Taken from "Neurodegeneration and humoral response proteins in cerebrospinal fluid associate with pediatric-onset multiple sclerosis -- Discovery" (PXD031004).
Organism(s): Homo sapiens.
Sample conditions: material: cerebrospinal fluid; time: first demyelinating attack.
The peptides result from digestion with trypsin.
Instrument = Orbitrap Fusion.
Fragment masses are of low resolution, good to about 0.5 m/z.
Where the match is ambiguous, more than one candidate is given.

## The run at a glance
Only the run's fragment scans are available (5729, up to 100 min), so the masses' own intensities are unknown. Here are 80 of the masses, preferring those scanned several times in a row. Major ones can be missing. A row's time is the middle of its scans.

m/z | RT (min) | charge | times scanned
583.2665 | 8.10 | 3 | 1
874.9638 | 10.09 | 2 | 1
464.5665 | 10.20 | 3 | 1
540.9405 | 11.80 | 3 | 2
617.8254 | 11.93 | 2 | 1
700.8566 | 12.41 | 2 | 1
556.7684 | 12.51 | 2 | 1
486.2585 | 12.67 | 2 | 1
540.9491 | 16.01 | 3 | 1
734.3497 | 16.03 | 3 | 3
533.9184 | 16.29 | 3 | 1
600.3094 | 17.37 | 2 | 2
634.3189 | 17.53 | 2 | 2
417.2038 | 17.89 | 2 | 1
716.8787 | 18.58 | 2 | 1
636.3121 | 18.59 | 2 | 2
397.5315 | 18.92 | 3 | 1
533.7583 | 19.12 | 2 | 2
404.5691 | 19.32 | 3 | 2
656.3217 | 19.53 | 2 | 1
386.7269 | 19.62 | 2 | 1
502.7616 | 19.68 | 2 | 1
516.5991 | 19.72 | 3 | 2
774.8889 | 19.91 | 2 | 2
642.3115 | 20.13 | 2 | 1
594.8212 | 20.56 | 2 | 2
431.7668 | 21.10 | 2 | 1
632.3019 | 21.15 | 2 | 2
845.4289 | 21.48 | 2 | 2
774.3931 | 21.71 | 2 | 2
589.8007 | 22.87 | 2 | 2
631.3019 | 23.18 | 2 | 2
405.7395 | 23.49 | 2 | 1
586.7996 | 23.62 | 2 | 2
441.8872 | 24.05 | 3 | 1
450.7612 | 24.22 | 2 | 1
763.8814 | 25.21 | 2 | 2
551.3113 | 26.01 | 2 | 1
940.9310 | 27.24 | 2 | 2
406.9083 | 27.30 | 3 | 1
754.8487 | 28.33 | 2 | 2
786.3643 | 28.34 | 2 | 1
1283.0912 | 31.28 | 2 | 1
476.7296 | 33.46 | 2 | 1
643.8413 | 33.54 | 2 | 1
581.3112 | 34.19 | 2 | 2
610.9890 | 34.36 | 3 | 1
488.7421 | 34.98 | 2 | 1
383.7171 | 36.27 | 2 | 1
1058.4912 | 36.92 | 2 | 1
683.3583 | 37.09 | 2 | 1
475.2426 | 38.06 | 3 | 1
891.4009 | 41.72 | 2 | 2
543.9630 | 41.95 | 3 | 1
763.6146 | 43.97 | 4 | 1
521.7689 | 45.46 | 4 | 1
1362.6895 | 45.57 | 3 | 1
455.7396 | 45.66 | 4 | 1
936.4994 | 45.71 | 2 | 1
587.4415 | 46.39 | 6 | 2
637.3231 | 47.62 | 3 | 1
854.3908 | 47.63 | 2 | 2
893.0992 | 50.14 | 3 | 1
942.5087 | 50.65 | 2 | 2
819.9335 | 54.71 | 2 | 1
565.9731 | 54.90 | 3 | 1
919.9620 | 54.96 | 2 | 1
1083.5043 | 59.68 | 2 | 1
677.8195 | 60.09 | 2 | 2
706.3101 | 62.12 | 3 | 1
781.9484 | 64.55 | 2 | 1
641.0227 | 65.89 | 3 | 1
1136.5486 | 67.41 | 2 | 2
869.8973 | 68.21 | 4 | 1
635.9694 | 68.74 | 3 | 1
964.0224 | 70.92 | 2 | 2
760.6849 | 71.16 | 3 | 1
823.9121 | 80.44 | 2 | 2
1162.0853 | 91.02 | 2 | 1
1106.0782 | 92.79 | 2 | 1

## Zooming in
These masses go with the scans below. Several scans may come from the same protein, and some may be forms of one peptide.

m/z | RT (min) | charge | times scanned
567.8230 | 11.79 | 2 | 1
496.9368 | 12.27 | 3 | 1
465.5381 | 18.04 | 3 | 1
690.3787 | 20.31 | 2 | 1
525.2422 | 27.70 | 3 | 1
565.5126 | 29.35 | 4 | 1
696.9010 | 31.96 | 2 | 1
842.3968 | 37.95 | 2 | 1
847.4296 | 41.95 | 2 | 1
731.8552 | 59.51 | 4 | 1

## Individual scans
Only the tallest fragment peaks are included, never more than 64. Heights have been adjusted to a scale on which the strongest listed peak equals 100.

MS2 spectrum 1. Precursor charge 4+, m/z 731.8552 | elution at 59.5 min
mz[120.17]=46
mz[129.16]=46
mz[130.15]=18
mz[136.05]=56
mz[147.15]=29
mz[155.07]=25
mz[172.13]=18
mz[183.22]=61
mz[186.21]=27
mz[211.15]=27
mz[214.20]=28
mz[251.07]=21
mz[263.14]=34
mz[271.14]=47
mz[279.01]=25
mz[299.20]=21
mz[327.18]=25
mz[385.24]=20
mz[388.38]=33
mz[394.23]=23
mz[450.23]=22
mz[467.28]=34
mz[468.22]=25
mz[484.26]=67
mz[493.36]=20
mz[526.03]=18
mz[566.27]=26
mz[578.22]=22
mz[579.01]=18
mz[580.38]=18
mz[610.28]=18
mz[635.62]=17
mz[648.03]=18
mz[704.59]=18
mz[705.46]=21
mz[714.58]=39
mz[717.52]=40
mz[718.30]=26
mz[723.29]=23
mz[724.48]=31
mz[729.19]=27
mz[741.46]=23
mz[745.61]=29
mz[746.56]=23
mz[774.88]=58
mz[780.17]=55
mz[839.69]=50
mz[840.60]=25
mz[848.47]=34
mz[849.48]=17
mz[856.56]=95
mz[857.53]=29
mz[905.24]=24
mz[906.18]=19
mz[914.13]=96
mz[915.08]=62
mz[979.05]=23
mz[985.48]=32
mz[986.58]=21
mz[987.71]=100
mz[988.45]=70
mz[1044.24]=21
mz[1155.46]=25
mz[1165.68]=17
Match: NGVNVISGPIFDYDYDGLHDTEDKIK 99%
Protein: Autotaxin (ENPP2, Q13822)
Assigned peaks: 120.17 (Imm-F), 129.16 (y1-H2O), 136.05 (Imm-Y), 147.15 (y1), 155.07 (b2-NH3), 172.13 (b2), 271.14 (b3), 385.24 (b4), 388.38 (y3), 467.28 (b5-NH3), 484.26 (b5), 493.36 (y8(2+)), 580.38 (b6-NH3), 717.52 (y12(2+)), 741.46 (b8), 774.88 (y13(2+)), 848.47 (y7), 849.48 (y7 isotope), 856.56 (y14(2+)), 914.13 (b17(2+) or y15(2+)), 985.48 (y8), 986.58 (y8 isotope), 987.71 (y16(2+)), 1044.24 (y17(2+))

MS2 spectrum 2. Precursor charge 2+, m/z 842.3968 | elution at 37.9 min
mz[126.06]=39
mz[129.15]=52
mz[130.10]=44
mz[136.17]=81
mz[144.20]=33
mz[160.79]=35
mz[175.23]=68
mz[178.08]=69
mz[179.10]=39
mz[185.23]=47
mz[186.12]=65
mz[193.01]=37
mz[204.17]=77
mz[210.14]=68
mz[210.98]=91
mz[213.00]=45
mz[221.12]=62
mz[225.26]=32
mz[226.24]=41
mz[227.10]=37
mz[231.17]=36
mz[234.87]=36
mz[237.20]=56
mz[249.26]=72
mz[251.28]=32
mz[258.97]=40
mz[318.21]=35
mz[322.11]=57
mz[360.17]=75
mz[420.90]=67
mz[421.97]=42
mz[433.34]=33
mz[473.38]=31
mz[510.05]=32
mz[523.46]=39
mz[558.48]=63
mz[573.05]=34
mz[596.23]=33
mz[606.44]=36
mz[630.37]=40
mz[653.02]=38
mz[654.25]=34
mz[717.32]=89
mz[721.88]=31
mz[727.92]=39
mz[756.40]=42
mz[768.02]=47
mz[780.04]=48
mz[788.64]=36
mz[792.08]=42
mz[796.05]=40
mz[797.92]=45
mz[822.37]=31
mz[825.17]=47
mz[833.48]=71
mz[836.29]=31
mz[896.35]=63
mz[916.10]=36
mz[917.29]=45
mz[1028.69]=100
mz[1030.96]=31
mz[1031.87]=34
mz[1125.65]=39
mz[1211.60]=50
Match: TEEISEVKMDAEFR 98%
Protein: Amyloid-beta precursor protein (APP, P05067)
Assigned peaks: 175.23 (y1), 231.17 (b2), 322.11 (y2), 360.17 (b3), 473.38 (b4), 606.44 (y10(2+)), 792.08 (y13(2+)), 833.48 (parent-H2O(2+)), 896.35 (y7), 1211.60 (y10)

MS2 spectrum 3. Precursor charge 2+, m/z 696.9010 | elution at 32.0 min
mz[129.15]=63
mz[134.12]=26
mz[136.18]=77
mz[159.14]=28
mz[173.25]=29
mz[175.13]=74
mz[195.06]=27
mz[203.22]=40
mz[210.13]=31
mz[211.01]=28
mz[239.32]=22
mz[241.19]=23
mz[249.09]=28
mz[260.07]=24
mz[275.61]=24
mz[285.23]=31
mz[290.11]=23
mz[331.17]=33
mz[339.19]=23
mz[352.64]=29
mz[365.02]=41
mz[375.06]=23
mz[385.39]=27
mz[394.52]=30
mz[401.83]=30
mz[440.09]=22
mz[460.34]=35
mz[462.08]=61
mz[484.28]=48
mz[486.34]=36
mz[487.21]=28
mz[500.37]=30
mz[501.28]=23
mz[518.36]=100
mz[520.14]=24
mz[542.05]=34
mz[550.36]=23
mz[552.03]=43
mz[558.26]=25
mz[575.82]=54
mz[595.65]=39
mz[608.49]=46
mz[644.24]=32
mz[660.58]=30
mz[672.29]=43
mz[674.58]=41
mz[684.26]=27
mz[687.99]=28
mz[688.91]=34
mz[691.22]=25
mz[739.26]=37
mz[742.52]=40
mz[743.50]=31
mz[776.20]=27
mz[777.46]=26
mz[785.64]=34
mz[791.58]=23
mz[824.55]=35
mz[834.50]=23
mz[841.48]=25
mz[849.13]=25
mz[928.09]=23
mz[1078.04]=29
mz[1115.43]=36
Match: IEDIHLLVERR 99%
Protein: Autotaxin (ENPP2, Q13822)
Assigned peaks: 175.13 (y1), 331.17 (y2), 460.34 (y3), 462.08 (y7(2+)), 518.36 (y8(2+)), 575.82 (y9(2+)), 608.49 (b5), 672.29 (y5), 687.99 (parent-H2O(2+)), 785.64 (y6), 834.50 (b7)

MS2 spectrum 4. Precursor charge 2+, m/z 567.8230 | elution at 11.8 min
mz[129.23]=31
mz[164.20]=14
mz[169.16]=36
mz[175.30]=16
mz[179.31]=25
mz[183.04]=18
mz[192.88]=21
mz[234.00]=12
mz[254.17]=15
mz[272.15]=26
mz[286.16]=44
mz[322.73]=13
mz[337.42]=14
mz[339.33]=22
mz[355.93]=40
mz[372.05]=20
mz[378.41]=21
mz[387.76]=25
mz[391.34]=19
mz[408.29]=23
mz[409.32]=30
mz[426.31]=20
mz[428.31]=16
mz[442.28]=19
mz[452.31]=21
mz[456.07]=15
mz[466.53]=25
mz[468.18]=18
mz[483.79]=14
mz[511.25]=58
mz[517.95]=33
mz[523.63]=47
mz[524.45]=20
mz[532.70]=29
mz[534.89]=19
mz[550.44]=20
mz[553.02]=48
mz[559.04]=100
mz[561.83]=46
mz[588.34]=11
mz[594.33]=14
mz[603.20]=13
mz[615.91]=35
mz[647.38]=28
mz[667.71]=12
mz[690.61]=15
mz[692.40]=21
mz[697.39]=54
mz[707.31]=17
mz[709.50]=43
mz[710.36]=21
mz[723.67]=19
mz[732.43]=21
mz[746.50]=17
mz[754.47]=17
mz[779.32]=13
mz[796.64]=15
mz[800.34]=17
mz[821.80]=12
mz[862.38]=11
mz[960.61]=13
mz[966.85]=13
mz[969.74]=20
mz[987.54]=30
Match: APLGSPSPRPR 99%
Protein: A disintegrin and metalloproteinase with thrombospondin motifs 4 (ADAMTS4, O75173)
Assigned peaks: 169.16 (b2), 175.30 (y1), 254.17 (a3 or y2-H2O), 272.15 (y2), 339.33 (b4), 408.29 (b5-H2O), 426.31 (b5), 428.31 (y3), 559.04 (parent-H2O(2+)), 707.31 (b8), 709.50 (y6), 710.36 (y6 isotope), 796.64 (y7), 960.61 (b10)

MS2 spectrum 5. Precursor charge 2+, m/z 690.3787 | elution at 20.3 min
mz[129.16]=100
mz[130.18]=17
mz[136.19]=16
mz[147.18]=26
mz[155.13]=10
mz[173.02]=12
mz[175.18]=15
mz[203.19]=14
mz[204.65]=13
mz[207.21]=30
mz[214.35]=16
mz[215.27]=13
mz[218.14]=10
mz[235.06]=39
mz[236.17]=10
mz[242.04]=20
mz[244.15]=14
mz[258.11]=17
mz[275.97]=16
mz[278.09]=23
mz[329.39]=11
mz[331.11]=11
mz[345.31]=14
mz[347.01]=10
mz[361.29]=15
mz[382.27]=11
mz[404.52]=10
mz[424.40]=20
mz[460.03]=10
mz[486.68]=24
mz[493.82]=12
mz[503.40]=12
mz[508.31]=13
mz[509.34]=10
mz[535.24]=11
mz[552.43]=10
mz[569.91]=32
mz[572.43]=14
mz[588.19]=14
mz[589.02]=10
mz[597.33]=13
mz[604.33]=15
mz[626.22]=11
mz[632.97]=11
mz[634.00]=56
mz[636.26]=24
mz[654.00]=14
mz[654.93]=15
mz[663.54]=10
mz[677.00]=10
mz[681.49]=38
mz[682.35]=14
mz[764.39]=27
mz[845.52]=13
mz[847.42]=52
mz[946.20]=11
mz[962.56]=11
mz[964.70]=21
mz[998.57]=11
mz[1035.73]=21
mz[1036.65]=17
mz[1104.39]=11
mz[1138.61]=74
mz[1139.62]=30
Match: KFALSSPSKSAEK 98%
Protein: Putative uncharacterized protein ENSP00000382790 (A8MVM7)
Assigned peaks: 147.18 (y1), 258.11 (b2-H2O or y2-H2O), 275.97 (y2 or b2), 347.01 (y3 or b3), 460.03 (b4), 626.22 (y12(2+)), 634.00 (b6), 681.49 (parent-H2O(2+)), 946.20 (b9), 1104.39 (y11 or b11)

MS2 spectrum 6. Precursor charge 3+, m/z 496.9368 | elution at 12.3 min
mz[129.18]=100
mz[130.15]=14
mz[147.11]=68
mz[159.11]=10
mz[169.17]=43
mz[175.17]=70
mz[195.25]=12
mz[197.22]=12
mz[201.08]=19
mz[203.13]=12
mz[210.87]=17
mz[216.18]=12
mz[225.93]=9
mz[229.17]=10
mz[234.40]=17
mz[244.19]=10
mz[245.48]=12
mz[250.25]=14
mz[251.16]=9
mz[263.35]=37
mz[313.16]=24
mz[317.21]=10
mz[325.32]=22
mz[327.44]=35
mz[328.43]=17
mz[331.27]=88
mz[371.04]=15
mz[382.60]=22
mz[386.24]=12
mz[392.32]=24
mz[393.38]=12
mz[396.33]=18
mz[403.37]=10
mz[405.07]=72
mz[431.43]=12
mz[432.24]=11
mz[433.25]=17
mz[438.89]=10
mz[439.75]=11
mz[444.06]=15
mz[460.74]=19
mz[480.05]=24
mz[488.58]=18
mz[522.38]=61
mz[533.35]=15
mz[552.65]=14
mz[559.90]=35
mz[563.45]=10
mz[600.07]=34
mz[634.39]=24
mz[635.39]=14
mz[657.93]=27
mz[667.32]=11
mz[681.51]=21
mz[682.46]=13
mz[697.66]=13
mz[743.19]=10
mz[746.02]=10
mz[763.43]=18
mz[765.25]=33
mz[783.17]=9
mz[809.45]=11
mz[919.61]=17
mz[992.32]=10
Match: EKIQAIIDSC[+57.0215]RR 50%
Protein: Nucleolar protein 4 (NOL4, O94818), if the peptide is right
Assigned peaks: 175.17 (y1), 250.25 (b4(2+)), 313.16 (y2-H2O), 331.27 (y2), 371.04 (b3), 559.90 (y9(2+)), 657.93 (b11(2+)), 919.61 (y7)

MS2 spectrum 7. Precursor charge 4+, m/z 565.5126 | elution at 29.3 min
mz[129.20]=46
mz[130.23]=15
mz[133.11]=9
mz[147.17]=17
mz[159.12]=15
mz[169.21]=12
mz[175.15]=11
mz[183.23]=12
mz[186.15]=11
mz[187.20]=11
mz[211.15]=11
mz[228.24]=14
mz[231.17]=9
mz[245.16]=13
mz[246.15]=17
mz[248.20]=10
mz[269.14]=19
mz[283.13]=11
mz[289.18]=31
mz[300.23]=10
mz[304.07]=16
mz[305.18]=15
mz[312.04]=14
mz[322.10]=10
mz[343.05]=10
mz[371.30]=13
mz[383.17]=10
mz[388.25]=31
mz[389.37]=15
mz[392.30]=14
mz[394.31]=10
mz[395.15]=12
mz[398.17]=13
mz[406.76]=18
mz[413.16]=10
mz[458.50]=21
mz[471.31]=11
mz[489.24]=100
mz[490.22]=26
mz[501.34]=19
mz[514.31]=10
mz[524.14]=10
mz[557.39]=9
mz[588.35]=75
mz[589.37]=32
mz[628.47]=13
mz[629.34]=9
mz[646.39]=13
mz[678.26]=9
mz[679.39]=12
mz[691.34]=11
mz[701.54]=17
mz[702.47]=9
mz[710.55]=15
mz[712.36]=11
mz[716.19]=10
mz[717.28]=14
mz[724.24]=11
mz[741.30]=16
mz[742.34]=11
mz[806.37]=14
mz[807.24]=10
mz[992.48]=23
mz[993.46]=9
Match: LNMHMNVQNGKWDSDPSGTK 99%
Protein: Amyloid-beta precursor protein (APP, P05067)
Assigned peaks: 129.20 (y1-H2O), 147.17 (y1), 159.12 (Imm-W), 211.15 (b2-NH3), 228.24 (b2), 231.17 (y2-NH3), 245.16 (y5(2+)), 248.20 (y2), 305.18 (y3), 371.30 (b6(2+)), 392.30 (y4), 471.31 (y5-H2O), 489.24 (y5), 490.22 (y5 isotope), 646.39 (y12(2+)), 691.34 (y7), 710.55 (y13(2+)), 741.30 (b6), 806.37 (y8), 992.48 (y9), 993.46 (y9 isotope)

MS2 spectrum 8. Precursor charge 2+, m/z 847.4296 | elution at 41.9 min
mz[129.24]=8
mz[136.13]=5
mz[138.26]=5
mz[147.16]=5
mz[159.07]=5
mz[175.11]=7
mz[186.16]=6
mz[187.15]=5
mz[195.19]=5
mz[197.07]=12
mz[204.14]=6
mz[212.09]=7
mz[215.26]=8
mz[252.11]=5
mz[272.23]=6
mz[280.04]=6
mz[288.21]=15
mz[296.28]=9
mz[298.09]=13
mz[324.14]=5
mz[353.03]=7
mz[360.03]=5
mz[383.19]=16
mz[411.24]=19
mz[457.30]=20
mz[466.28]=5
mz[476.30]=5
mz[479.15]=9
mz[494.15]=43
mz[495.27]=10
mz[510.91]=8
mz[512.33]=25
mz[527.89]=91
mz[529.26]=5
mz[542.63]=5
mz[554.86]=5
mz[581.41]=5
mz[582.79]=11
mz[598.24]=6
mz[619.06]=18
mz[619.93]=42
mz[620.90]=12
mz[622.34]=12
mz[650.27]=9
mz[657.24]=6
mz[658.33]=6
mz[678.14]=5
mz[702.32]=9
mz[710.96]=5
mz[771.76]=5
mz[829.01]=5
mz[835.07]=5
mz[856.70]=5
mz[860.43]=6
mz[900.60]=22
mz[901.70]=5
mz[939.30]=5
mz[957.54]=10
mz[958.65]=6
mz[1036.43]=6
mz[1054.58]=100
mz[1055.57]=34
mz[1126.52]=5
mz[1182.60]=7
Match: GAGQPRTSPGGADGGPRR 70%
Protein: Dapper homolog 3 (DACT3, Q96B18), if the peptide is right
Assigned peaks: 129.24 (b2), 175.11 (y1), 186.16 (b3), 296.28 (b4-H2O), 383.19 (a5), 411.24 (b5), 650.27 (b7-H2O), 657.24 (y6)

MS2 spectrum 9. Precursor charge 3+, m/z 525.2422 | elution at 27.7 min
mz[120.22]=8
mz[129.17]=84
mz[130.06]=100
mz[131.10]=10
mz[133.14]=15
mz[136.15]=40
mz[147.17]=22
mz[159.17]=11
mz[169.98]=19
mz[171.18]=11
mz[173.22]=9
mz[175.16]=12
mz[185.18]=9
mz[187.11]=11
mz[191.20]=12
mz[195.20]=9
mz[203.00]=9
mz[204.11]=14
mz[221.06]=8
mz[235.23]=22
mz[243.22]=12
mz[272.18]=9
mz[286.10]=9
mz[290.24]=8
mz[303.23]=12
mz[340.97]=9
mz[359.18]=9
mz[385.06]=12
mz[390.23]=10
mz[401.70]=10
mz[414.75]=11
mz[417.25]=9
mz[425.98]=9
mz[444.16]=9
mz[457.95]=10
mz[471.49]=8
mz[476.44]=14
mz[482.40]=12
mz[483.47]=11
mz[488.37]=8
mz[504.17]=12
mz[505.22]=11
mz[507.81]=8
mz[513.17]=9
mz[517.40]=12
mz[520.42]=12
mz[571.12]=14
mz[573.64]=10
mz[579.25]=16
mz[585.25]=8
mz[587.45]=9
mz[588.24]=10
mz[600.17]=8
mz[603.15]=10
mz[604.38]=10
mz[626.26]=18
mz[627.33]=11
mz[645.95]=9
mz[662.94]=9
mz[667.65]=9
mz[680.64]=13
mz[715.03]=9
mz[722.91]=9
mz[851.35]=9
Match: AGQM[+15.9949]M[+15.9949]TASPSPGPGPR 95%
Protein: Synaptopodin (SYNPO, Q8N3V7)
Assigned peaks: 129.17 (b2), 175.16 (y1), 272.18 (y2), 851.35 (y9)

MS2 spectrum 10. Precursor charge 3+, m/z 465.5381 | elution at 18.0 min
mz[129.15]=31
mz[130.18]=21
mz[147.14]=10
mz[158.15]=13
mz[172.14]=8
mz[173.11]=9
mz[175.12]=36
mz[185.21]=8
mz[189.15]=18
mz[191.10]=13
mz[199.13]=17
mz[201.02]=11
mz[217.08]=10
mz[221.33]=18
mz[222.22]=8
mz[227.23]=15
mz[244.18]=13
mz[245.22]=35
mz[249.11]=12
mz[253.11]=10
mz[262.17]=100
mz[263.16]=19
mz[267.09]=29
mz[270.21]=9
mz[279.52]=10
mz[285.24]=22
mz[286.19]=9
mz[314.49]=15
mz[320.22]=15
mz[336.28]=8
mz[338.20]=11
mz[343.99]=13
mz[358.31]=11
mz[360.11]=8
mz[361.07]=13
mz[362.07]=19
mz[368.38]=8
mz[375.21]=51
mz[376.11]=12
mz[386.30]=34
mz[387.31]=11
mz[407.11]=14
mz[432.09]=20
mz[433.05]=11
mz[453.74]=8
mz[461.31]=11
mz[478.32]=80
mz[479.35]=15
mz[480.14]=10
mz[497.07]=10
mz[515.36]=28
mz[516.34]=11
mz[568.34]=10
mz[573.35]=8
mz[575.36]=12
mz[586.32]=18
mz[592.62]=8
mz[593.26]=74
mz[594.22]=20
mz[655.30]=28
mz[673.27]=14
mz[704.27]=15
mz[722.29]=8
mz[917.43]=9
Match: TFHEASEDCISR 99%
Protein: Tetranectin (CLEC3B, P05452)
Assigned peaks: 158.15 (y1-NH3), 175.12 (y1), 244.18 (y2-H2O), 249.11 (b2), 262.17 (y2), 358.31 (a3 or y3-NH3), 375.21 (y3), 376.11 (y3 isotope), 386.30 (b3), 387.31 (b3 isotope), 478.32 (y4), 479.35 (y4 isotope), 515.36 (b4), 516.34 (b4 isotope), 586.32 (b5), 593.26 (y5), 594.22 (y5 isotope), 655.30 (b6-H2O), 673.27 (b6), 722.29 (y6), 917.43 (b8)

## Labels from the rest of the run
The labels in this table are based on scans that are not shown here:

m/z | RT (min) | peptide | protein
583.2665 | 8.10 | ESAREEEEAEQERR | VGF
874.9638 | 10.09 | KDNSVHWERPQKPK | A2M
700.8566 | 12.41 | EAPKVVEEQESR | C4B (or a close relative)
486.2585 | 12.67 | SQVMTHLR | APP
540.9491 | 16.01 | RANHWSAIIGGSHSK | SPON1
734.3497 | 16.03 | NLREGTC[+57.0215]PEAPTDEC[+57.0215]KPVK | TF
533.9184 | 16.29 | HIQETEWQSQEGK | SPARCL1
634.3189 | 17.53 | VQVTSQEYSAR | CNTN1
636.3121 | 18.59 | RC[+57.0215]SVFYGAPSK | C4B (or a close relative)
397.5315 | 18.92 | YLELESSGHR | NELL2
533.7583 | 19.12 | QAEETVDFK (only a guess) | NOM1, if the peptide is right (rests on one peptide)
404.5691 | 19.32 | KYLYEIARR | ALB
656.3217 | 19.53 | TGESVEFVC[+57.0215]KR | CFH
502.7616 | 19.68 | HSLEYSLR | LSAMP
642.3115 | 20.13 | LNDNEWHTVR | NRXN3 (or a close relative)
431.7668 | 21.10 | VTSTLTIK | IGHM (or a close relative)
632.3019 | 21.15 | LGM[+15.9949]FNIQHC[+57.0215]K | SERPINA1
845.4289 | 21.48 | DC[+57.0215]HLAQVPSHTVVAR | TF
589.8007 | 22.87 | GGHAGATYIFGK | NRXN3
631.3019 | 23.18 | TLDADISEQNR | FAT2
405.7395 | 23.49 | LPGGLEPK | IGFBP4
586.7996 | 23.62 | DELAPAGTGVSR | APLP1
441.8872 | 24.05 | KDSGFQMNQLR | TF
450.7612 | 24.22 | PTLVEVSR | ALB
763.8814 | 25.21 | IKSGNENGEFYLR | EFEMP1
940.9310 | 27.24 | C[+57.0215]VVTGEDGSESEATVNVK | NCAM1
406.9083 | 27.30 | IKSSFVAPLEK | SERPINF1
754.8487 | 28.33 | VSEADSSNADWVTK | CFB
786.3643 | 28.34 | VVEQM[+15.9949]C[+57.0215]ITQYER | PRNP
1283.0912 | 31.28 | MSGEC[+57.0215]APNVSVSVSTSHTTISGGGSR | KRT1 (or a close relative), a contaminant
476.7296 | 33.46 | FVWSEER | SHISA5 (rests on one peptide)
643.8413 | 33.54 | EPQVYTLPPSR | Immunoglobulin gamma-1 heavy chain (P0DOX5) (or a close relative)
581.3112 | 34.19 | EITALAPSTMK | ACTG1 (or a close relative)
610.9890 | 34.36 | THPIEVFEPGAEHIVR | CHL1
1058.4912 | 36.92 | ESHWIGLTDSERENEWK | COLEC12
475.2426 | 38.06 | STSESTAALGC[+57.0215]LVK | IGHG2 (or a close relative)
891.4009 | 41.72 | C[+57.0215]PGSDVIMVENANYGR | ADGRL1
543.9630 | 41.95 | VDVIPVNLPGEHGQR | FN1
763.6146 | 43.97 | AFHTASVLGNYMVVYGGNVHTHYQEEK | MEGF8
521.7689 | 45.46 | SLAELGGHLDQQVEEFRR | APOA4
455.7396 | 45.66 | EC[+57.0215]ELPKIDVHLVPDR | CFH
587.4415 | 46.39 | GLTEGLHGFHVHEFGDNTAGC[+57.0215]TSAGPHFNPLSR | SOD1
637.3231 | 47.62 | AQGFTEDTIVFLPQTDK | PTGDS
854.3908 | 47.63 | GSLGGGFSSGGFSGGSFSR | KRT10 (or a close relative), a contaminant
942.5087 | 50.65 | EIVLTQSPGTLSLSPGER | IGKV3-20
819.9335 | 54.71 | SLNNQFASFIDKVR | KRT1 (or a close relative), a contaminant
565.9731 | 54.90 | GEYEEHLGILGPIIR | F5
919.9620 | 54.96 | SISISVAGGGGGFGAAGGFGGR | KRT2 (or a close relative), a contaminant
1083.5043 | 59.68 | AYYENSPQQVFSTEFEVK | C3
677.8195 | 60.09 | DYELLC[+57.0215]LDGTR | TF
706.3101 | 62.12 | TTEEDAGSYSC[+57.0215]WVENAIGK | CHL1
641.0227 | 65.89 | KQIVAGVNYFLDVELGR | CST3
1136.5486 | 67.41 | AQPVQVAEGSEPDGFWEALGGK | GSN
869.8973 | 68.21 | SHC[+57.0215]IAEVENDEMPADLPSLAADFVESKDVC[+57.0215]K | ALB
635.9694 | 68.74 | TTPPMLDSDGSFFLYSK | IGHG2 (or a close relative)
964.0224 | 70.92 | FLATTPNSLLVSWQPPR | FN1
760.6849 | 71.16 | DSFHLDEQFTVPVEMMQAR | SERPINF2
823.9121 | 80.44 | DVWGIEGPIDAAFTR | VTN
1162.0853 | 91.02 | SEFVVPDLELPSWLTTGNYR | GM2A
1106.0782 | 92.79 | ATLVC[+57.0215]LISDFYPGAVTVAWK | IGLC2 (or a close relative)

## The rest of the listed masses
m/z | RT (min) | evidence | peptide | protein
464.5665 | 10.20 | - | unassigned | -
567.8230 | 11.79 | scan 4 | APLGSPSPRPR | ADAMTS4
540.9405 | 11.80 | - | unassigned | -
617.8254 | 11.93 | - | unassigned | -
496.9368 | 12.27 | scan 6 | EKIQAIIDSC[+57.0215]RR (uncertain) | NOL4, if the peptide is right
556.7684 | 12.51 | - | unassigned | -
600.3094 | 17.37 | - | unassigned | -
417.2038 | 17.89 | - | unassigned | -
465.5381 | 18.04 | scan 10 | TFHEASEDCISR | CLEC3B
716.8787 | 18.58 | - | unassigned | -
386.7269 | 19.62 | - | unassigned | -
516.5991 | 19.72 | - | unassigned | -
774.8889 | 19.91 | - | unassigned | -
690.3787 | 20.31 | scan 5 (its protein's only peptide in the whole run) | KFALSSPSKSAEK | Putative uncharacterized protein ENSP00000382790 (A8MVM7) (rests on one peptide)
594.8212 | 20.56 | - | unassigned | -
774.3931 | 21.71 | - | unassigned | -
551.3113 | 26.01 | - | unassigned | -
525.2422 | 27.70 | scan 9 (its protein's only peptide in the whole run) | AGQM[+15.9949]M[+15.9949]TASPSPGPGPR | SYNPO (rests on one peptide)
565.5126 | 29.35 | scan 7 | LNMHMNVQNGKWDSDPSGTK | APP
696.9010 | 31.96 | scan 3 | IEDIHLLVERR | ENPP2
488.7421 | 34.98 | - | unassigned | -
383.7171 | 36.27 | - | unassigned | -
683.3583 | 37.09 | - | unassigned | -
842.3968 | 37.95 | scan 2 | TEEISEVKMDAEFR | APP
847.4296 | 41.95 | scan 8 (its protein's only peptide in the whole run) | GAGQPRTSPGGADGGPRR (uncertain) | DACT3, if the peptide is right (rests on one peptide)
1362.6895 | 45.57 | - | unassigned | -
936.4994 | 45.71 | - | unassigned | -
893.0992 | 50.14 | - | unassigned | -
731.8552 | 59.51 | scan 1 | NGVNVISGPIFDYDYDGLHDTEDKIK | ENPP2
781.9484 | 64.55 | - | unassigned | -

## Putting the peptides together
- Scans 1 and 3: 2 peptides of Autotaxin (ENPP2, Q13822). These scans cover residues 441-451 and 729-754 of its 863 residues.
- Scans 2 and 7: 2 peptides of Amyloid-beta precursor protein (APP, P05067). These scans cover residues 41-60 and 663-676 of its 770 residues.